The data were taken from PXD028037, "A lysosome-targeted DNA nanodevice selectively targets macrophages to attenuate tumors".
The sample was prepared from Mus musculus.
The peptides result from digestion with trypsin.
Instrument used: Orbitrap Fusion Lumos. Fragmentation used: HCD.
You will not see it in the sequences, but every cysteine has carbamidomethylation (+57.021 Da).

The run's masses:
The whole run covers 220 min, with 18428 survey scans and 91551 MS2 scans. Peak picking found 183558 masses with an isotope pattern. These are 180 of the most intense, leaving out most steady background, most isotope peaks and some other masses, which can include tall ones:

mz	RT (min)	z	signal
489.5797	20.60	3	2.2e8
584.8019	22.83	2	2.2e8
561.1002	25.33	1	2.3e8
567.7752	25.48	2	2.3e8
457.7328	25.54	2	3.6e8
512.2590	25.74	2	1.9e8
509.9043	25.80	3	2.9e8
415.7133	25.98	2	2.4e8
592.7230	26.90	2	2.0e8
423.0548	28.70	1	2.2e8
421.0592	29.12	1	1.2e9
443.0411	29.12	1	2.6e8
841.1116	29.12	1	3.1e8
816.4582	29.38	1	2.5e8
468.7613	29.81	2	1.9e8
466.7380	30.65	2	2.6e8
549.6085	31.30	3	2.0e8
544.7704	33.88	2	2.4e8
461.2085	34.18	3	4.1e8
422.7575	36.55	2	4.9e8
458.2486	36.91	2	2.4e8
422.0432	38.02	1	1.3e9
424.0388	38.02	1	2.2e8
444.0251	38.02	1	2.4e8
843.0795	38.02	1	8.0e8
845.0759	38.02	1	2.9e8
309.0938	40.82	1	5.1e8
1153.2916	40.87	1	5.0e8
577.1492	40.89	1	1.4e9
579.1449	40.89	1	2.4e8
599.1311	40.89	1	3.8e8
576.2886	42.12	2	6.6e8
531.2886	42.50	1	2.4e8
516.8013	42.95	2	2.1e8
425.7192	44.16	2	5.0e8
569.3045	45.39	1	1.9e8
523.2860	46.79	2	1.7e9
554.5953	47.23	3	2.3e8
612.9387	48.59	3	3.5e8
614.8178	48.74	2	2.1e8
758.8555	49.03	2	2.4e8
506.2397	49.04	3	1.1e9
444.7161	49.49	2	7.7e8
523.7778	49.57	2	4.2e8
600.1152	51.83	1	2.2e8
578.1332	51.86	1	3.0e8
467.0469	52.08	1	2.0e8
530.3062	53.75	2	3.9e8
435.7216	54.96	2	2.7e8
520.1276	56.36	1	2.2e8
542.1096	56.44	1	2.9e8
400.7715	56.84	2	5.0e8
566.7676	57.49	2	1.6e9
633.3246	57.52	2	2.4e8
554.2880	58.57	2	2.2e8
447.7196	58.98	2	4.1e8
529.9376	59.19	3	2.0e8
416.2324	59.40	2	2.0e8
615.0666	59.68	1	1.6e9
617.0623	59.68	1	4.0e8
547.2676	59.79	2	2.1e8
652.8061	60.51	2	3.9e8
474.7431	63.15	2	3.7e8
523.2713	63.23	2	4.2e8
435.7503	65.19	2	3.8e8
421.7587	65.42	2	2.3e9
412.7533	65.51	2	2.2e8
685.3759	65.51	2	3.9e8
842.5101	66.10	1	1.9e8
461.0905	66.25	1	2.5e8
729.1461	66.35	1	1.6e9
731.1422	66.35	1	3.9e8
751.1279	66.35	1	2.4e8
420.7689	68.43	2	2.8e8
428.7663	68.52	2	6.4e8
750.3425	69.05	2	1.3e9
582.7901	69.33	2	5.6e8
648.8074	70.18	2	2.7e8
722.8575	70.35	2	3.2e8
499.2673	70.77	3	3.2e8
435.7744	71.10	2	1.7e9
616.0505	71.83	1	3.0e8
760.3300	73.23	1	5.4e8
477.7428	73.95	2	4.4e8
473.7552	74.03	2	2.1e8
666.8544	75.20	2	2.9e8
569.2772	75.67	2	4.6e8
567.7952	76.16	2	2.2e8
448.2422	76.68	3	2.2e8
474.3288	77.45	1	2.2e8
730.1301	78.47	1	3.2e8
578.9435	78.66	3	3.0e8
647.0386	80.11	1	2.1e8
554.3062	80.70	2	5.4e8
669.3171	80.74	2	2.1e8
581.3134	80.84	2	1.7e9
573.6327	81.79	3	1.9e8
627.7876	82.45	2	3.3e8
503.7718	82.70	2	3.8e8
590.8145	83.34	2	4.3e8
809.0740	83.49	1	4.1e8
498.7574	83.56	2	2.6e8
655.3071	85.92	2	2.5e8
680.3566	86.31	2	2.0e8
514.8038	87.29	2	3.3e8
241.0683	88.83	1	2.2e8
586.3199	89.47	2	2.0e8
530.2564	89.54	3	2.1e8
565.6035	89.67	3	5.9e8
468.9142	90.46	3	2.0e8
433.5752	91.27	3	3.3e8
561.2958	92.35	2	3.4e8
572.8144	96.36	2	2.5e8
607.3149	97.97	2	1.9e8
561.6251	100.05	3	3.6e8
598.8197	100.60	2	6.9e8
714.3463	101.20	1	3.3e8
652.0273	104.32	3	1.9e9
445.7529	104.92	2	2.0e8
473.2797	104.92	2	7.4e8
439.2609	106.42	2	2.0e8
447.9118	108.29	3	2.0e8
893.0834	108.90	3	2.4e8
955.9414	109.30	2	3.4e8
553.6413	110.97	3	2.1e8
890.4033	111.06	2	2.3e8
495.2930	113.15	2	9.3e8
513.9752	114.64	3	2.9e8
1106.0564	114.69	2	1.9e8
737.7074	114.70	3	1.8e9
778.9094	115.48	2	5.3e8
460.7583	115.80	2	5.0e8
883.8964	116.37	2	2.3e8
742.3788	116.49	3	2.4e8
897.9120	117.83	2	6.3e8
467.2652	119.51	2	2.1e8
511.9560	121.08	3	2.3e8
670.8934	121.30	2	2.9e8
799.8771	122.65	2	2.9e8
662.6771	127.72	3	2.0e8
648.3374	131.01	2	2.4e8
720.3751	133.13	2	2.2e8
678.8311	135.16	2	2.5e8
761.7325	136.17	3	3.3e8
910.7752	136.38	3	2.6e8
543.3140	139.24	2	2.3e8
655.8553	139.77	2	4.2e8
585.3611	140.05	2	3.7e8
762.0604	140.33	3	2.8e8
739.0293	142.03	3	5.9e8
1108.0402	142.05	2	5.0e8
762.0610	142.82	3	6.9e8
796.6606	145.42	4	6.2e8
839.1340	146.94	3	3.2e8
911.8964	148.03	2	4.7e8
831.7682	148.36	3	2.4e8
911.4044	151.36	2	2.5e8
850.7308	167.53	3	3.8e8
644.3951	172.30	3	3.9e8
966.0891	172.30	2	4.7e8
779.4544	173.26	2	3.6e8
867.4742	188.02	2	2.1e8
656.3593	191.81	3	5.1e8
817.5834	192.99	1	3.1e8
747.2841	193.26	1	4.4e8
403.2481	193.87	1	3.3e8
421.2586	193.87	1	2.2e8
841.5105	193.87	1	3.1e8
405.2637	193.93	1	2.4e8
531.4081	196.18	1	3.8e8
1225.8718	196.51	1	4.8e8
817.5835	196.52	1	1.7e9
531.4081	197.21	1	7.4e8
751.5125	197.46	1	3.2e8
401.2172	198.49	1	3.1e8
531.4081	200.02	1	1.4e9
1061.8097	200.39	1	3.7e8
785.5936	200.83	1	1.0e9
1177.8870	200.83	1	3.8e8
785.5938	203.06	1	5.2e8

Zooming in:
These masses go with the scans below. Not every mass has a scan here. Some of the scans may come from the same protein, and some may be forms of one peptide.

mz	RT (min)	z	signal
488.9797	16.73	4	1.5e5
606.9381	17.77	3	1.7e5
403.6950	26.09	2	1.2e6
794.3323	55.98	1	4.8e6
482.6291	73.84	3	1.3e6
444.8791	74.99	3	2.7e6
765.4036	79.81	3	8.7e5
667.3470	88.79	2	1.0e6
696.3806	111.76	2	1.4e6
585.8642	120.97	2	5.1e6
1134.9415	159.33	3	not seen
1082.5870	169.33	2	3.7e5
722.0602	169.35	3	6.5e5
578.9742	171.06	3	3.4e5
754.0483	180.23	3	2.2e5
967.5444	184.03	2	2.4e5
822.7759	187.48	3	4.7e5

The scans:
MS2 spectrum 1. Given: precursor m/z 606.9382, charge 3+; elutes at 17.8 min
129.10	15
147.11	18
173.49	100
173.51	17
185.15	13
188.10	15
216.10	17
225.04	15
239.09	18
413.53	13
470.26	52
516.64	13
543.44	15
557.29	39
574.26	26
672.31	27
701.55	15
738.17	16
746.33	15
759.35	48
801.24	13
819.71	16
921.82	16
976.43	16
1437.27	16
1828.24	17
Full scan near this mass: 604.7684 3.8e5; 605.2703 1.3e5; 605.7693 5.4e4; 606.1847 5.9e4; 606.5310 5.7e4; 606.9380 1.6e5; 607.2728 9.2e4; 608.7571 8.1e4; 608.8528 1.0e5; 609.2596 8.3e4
Ranking:
#1 NTEKDSAADQSDSPPEK [90%]
Source protein: Opioid growth factor receptor-like protein 1 (Ogfrl1, Q8VE52)
Peak assignments:
- 129.10: y1-H2O
- 147.11: y1
- 188.10: a2
- 216.10: b2
- 470.26: y4
- 557.29: y5
- 672.31: y6
- 746.33: b7
- 759.35: y7

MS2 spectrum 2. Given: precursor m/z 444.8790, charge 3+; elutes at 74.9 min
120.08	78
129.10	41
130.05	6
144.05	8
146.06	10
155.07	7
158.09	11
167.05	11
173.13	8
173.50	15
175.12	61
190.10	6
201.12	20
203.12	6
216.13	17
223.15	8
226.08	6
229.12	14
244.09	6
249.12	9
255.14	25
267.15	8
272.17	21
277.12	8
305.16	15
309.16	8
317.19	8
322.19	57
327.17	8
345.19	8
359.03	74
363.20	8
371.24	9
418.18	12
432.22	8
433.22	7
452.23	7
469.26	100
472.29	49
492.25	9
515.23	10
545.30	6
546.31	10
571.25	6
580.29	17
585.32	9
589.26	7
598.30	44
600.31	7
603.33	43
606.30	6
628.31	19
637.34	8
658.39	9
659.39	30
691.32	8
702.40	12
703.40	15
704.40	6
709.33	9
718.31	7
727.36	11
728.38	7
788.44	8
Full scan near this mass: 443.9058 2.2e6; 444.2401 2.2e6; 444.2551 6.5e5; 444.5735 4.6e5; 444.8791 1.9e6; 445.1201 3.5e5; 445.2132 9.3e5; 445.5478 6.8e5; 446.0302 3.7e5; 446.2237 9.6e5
Ranking:
#1 SKFENEEFFR [99%]
Source protein: Core-binding factor subunit beta (Cbfb, Q08024)
Peak assignments:
- 120.08: immonium F
- 158.09: y1-NH3
- 175.12: y1
- 216.13: b2
- 226.08: int. EN-H2O
- 244.09: int. EN
- 249.12: int. FE-CO
- 277.12: int. FE
- 305.16: y2-NH3
- 322.19: y2
- 345.19: b3-H2O
- 363.20: b3
- 452.23: y3-NH3
- 469.26: y3
- 492.25: b4
- 571.25: b9-NH3++
- 580.29: y4-H2O
- 589.26: b5-NH3
- 598.30: y4
- 709.33: y5-H2O
- 718.31: b6-NH3
Likely interfering peptide: KCEPIVMTVPR, charge 3, m/z 443.91; its peaks: y2 272.17, y3 371.24, b3 418.18, y4 472.29, b4 515.23, y5 603.33, b5 628.31, y6 702.40

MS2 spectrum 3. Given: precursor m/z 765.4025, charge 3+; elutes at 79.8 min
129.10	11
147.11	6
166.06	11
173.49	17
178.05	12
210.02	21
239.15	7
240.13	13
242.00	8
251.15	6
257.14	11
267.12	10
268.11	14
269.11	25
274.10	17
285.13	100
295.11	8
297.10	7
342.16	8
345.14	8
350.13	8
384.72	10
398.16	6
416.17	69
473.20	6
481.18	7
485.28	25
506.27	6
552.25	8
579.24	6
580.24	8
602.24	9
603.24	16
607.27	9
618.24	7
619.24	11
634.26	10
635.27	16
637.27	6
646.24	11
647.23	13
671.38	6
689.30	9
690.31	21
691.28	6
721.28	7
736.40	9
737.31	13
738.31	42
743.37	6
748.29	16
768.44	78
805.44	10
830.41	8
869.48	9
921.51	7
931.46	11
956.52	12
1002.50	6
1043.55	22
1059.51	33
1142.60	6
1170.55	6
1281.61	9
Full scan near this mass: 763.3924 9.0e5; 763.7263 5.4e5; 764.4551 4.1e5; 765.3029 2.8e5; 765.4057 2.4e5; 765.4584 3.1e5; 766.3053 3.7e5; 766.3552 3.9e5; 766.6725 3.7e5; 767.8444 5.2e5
Ranking:
#1 QKPTGIGAPAACVSSTPSVPAAAR [90%]
Source protein: Symplekin (Sympk, Q80X82)
Peak assignments:
- 239.15: b2-H2O
- 240.13: b2-NH3
- 384.72: y8++
- 485.28: y5
- 671.38: y7
- 736.40: b8-NH3
- 768.44: y8
- 869.48: y9
- 921.51: b10
- 956.52: y10
- 1043.55: y11

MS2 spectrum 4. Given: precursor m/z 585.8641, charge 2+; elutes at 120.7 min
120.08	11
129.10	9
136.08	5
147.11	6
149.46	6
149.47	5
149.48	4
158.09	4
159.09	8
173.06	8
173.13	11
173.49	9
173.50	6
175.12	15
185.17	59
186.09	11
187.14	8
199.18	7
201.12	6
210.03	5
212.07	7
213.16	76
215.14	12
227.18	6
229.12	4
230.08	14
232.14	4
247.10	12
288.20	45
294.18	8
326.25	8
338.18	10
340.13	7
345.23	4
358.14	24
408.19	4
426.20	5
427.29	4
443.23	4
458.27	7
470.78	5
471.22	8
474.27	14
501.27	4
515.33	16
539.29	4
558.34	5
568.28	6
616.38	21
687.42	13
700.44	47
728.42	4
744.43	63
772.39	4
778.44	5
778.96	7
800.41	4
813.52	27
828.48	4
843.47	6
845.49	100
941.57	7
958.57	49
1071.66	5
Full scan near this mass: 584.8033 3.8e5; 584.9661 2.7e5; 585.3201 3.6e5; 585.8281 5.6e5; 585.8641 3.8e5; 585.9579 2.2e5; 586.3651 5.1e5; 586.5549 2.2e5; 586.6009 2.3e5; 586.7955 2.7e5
Ranking:
#1 VLITGATGLLGR [99%]
Source protein: Methionine adenosyltransferase 2 subunit beta (Mat2b, Q99LB6)
Peak assignments:
- 158.09: y1-NH3
- 175.12: y1
- 185.17: a2
- 187.14: int. IT-CO
- 199.18: int. LI-CO
- 213.16: b2
- 215.14: int. IT
- 227.18: int. LI
- 232.14: y2
- 326.25: b3
- 345.23: y3
- 427.29: b4
- 470.78: y10-H2O++
- 515.33: y5
- 616.38: y6
- 687.42: y7
- 744.43: y8
- 845.49: y9
- 958.57: y10
- 1071.66: y11

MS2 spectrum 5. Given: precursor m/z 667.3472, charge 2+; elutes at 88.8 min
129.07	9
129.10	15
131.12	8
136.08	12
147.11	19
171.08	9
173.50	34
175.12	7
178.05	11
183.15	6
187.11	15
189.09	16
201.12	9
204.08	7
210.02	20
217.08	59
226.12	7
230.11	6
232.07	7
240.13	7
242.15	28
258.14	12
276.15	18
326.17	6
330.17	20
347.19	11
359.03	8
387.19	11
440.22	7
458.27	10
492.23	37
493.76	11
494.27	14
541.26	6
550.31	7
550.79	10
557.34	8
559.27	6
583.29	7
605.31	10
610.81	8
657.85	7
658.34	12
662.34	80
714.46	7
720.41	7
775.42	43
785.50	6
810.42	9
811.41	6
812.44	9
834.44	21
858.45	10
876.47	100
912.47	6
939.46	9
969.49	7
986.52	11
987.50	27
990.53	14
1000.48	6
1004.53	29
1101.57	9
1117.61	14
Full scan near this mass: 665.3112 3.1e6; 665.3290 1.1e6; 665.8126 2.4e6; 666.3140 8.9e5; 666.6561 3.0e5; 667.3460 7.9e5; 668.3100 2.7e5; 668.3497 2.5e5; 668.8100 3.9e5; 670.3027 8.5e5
Ranking:
#1 TDLQTLGLSEEK [99%]
Source protein: COMM domain-containing protein 7 (Commd7, Q8BG94)
Peak assignments:
- 129.10: y1-H2O
- 147.11: y1
- 189.09: a2
- 201.12: int. LS
- 217.08: b2
- 230.11: int. QT
- 242.15: int. LQ
- 258.14: y2-H2O
- 276.15: y2
- 330.17: b3
- 387.19: y3-H2O
- 440.22: b4-H2O
- 492.23: y4
- 493.76: y9-H2O++
- 541.26: b5-H2O
- 550.31: y10-H2O++
- 550.79: y10-NH3++
- 559.27: b5
- 605.31: y5
- 658.34: p-H2O++
- 662.34: y6
- 775.42: y7
- 858.45: y8-H2O
- 876.47: y8
- 912.47: b9-NH3
- 986.52: y9-H2O
- 987.50: y9-NH3
- 1004.53: y9
- 1117.61: y10

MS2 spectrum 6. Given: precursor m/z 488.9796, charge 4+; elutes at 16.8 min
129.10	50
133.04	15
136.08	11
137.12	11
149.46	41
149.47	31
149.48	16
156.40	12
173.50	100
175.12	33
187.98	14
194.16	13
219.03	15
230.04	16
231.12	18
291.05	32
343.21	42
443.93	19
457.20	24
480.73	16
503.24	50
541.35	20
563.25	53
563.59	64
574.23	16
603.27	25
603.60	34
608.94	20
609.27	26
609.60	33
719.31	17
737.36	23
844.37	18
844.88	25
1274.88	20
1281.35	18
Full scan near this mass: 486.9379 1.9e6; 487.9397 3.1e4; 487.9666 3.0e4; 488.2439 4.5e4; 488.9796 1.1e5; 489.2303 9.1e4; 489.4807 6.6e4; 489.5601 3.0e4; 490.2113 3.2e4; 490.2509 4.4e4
Ranking:
#1 KHTGERPYSCPHCPAR [90%]
Source protein: Zinc finger and BTB domain-containing protein 7B (Zbtb7b, Q64321)
Peak assignments:
- 133.04: immonium C(cam)
- 136.08: immonium Y
- 175.12: y1
- 343.21: y3
- 503.24: y4
- 563.25: y14+++
- 563.59: y14+++ isotope
- 574.23: y9++
- 608.94: y15+++
- 609.27: y15+++ isotope
- 609.60: y15+++ 2nd isotope
- 737.36: y6
- 844.37: y14++
- 844.88: y14++ isotope

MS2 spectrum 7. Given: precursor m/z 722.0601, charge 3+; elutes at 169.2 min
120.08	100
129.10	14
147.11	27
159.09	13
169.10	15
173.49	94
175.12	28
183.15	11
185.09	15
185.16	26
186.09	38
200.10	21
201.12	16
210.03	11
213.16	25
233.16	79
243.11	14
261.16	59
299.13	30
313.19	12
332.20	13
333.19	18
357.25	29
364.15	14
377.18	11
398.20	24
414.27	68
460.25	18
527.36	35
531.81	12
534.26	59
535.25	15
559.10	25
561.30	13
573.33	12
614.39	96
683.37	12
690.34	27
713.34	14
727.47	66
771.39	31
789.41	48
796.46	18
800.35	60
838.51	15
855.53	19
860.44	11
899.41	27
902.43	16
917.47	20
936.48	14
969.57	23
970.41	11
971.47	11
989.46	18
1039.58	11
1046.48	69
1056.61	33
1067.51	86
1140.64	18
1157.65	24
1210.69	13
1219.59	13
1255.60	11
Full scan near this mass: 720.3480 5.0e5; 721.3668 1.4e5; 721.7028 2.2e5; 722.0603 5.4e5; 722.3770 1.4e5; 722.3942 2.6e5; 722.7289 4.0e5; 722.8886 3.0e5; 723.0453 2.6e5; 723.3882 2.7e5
Ranking:
#1 FLAQLSEFATSNQISLGPLK [99%]
Source protein: COMM domain-containing protein 7 (Commd7, Q8BG94)
Peak assignments:
- 120.08: immonium F
- 129.10: y1-H2O
- 147.11: y1
- 200.10: int. AQ
- 201.12: int. LS
- 233.16: a2
- 243.11: int. NQ
- 261.16: b2
- 313.19: int. LAQ
- 332.20: b3
- 357.25: y3
- 364.15: int. SEF
- 414.27: y4
- 460.25: b4
- 527.36: y5
- 573.33: b5
- 614.39: y6
- 727.47: y7
- 771.39: b7-H2O
- 789.41: b7
- 838.51: y8-NH3
- 855.53: y8
- 936.48: b8
- 969.57: y9
- 1039.58: y10-NH3
- 1056.61: y10
- 1157.65: y11
- 1210.69: y12-H2O

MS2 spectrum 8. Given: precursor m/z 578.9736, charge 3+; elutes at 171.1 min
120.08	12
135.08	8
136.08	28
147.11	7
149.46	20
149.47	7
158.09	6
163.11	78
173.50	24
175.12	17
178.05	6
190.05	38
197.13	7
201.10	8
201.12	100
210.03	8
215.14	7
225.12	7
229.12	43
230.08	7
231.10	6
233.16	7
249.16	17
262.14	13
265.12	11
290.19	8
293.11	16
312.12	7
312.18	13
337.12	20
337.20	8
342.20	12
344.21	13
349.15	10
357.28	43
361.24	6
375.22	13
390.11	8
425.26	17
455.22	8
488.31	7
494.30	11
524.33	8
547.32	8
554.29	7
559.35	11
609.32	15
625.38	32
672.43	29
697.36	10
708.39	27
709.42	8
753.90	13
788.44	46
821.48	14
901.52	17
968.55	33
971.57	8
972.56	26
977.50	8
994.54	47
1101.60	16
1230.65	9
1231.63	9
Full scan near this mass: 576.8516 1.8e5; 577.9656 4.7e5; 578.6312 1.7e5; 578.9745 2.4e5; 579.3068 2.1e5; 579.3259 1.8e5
Ranking:
#1 DLLYEEALYTVLHR [99%]
Source protein: Protein unc-13 homolog D (Unc13d, B2RUP2)
Peak assignments:
- 136.08: immonium Y
- 158.09: y1-NH3
- 175.12: y1
- 201.12: a2
- 229.12: b2
- 312.18: y2
- 342.20: b3
- 425.26: y3
- 524.33: y4
- 625.38: y5
- 697.36: y11++
- 753.90: y12++
- 788.44: y6
- 901.52: y7
- 972.56: y8
- 1101.60: y9
- 1230.65: y10
Likely interfering peptide: ELETVCNDVLALLDK, charge 3, m/z 577.97; its peaks: y1 147.11, y2 262.14, y3 375.22, y4 488.31, y5 559.35, y6 672.43

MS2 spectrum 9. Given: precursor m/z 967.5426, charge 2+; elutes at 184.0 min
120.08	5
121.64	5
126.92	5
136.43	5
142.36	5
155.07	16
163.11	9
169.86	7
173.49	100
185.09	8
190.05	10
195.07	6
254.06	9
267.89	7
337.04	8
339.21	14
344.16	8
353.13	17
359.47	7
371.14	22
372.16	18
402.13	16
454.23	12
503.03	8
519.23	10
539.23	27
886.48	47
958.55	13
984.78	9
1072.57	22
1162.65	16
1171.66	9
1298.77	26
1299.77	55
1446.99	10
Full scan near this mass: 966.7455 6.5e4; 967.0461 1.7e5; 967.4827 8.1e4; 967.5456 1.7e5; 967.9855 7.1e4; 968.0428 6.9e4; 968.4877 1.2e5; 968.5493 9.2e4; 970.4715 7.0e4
Ranking: not identified

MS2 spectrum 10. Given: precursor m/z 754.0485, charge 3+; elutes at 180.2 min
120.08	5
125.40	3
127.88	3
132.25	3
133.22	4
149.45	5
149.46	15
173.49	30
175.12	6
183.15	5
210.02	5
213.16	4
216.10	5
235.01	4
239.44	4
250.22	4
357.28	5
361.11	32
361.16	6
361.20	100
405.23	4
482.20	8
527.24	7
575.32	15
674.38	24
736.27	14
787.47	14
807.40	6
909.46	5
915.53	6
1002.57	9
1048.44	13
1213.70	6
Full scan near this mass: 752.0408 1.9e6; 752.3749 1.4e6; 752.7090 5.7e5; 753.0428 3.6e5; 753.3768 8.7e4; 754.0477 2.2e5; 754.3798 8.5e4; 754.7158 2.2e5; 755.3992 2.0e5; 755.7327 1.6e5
Ranking:
#1 AFGELCPDSAPLSQLVSEALR [90%]
Source protein: Protein unc-13 homolog D (Unc13d, B2RUP2)
Peak assignments:
- 120.08: immonium F
- 175.12: y1
- 575.32: y5
- 674.38: y6
- 787.47: y7
- 915.53: y8
- 1002.57: y9
- 1048.44: b10

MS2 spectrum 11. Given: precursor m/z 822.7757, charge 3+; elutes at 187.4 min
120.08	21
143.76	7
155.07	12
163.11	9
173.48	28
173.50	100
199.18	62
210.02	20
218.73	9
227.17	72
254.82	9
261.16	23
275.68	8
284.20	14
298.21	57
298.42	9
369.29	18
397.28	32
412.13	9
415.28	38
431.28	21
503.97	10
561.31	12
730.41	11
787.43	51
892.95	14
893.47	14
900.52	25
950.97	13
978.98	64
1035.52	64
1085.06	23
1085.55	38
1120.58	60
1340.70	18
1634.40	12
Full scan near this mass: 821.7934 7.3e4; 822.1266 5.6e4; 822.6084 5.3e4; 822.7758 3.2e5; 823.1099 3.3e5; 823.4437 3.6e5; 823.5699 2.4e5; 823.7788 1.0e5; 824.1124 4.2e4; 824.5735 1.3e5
Ranking:
#1 LIAVIGDEDTVTGFLLGGIGELNK + a sodium ion in place of a proton (+21.982 Da) (site open) [40%]
Source protein: V-type proton ATPase subunit F (Atp6v1f, Q9D1K2), if the peptide is right
Peak assignments:
- 120.08: immonium F
- 199.18: a2
- 227.17: b2
- 261.16: y2
- 284.20: int. IAV
- 298.21: b3
- 369.29: a4
- 397.28: b4
- 730.41: y7
- 787.43: y8
- 892.95: y17++
- 900.52: y9
- 978.98: y19++
- 1035.52: y20++
- 1085.06: y21++
- 1085.55: y21++ isotope
- 1120.58: y22++

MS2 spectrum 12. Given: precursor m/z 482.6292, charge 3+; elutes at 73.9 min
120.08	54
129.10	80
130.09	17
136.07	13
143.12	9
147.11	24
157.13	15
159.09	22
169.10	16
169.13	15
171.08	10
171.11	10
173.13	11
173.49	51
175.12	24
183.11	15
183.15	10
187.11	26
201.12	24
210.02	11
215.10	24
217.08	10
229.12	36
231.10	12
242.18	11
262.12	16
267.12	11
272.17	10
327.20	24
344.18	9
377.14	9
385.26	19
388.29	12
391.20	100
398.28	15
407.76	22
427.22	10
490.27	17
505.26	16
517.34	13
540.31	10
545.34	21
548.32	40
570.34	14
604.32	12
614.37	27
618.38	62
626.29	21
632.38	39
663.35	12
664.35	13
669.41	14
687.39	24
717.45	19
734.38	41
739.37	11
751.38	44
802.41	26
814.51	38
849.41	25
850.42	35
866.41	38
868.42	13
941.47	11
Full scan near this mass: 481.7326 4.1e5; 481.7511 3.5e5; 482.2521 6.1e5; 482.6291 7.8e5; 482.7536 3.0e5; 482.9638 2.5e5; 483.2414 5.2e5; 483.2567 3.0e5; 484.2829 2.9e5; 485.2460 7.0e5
Ranking:
#1 KVVAFSPVTELKK [99%]
Source protein: ATP-dependent 6-phosphofructokinase, liver type (Pfkl, P12382)
Peak assignments:
- 120.08: immonium F
- 129.10: y1-H2O
- 130.09: y1-NH3
- 147.11: y1
- 344.18: int. TEL
- 388.29: y3
- 398.28: b4
- 407.76: y7++
- 427.22: int. PVTE
- 545.34: b5
- 614.37: b6-H2O
- 618.38: y5
- 632.38: b6
- 717.45: y6
- 814.51: y7
Likely interfering peptide: LDADYPLR, charge 2, m/z 481.75; its peaks: y1 175.12, b2 229.12, y3 385.26, y4 548.32, y5 663.35, y6 734.38, y7 849.41

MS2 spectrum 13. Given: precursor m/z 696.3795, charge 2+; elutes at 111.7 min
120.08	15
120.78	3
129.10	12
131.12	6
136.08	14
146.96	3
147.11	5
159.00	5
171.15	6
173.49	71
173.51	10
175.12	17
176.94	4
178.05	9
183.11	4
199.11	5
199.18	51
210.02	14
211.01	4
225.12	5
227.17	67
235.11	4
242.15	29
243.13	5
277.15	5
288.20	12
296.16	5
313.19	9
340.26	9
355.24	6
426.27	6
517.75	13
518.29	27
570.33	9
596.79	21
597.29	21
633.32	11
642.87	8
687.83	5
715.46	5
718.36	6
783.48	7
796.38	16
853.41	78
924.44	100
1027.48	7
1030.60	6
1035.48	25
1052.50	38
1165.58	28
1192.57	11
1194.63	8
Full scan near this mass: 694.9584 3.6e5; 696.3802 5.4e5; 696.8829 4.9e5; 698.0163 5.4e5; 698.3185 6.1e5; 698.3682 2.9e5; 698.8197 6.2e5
Ranking:
#1 LLLQAGYDTELR [99%]
Source protein: Protein phosphatase 1 regulatory subunit 12C (Ppp1r12c, Q3UMT1)
Peak assignments:
- 136.08: immonium Y
- 175.12: y1
- 199.18: a2
- 225.12: int. EL-H2O
- 227.17: b2
- 242.15: int. LQ
- 243.13: int. EL
- 288.20: y2
- 313.19: int. LQA
- 340.26: b3
- 355.24: int. LLQ
- 426.27: int. LLQA
- 517.75: y9-H2O++
- 518.29: y4
- 633.32: y5
- 796.38: y6
- 853.41: y7
- 924.44: y8
- 1035.48: y9-NH3
- 1052.50: y9
- 1165.58: y10

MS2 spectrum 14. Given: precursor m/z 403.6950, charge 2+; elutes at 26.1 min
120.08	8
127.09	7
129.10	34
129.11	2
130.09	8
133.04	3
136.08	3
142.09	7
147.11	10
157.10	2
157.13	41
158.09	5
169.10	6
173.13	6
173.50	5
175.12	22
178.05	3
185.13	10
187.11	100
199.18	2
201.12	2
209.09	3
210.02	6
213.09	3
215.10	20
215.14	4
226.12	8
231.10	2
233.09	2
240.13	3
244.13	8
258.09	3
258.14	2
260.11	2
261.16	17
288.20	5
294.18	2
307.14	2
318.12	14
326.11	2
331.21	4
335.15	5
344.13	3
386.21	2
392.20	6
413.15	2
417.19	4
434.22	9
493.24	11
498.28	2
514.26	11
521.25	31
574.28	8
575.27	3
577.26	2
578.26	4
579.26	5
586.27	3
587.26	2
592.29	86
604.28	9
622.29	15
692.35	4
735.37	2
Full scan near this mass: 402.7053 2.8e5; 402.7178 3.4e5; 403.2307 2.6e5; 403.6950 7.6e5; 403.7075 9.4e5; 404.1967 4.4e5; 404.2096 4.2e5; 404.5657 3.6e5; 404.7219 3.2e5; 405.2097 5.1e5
Ranking:
#1 DVASVCR [99%]
Source protein: Methionine adenosyltransferase 2 subunit beta (Mat2b, Q99LB6)
Peak assignments:
- 129.11: immonium R
- 133.04: immonium C(cam)
- 158.09: y1-NH3
- 175.12: y1
- 187.11: a2
- 215.10: b2
- 258.14: a3
- 260.11: int. VC
- 318.12: y2-NH3
- 335.15: y2
- 417.19: y3-NH3
- 434.22: y3
- 521.25: y4
- 574.28: y5-H2O
- 592.29: y5

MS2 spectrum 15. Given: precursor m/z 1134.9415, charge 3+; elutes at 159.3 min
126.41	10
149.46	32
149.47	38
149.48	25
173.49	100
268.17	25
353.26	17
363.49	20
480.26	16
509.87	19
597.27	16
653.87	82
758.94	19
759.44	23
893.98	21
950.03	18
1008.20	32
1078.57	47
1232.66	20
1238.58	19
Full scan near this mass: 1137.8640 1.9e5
Ranking:
#1 GIPLPTGDTSPEPELLPGDPLPPPKEVIN[+0.9840]GNIK [35%]
#2 GIPLPTGDTSPEPELLPGDPLPPPKEVINGN[+0.9840]IK [5%]
Source protein: Eukaryotic translation initiation factor 3 subunit G (Eif3g, Q9Z1D1), if the peptide is right
Peak assignments, assuming the first:
- 268.17: b3
- 653.87: y12++
- 758.94: y14++
- 950.03: y18++
- 1232.66: y23++

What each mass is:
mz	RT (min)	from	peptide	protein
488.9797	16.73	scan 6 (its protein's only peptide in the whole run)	KHTGERPYSCPHCPAR	Zbtb7b (rests on one peptide)
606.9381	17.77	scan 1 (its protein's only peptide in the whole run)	NTEKDSAADQSDSPPEK	Ogfrl1 (rests on one peptide)
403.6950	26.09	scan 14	DVASVCR	Mat2b
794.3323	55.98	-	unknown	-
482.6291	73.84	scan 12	KVVAFSPVTELKK	Pfkl
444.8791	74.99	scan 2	SKFENEEFFR	Cbfb
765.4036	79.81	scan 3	QKPTGIGAPAACVSSTPSVPAAAR	Sympk
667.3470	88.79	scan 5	TDLQTLGLSEEK	Commd7
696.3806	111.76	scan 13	LLLQAGYDTELR	Ppp1r12c
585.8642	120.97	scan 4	VLITGATGLLGR	Mat2b
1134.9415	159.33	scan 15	GIPLPTGDTSPEPELLPGDPLPPPKEVIN[+0.9840]GNIK (only a guess)	Eif3g, if the peptide is right
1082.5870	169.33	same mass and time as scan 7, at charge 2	FLAQLSEFATSNQISLGPLK	Commd7
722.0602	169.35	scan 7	FLAQLSEFATSNQISLGPLK	Commd7
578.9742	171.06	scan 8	DLLYEEALYTVLHR	Unc13d
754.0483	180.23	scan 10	AFGELCPDSAPLSQLVSEALR	Unc13d
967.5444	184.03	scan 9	unknown	-
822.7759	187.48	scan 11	LIAVIGDEDTVTGFLLGGIGELNK and a sodium ion in place of a proton (+21.982 Da), position not fixed by the fragments (only a guess)	Atp6v1f, if the peptide is right

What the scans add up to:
- Scans 4 and 14: 2 peptides of Methionine adenosyltransferase 2 subunit beta (Mat2b, Q99LB6). These scans cover residues 31-42 and 226-232 of its 334 residues.
- Scans 5 and 7: 2 peptides of COMM domain-containing protein 7 (Commd7, Q8BG94). These scans cover residues 50-69 and 94-105 of its 200 residues.
- Scans 8 and 10: 2 peptides of Protein unc-13 homolog D (Unc13d, B2RUP2). These scans cover residues 52-65 and 442-462 of its 1085 residues.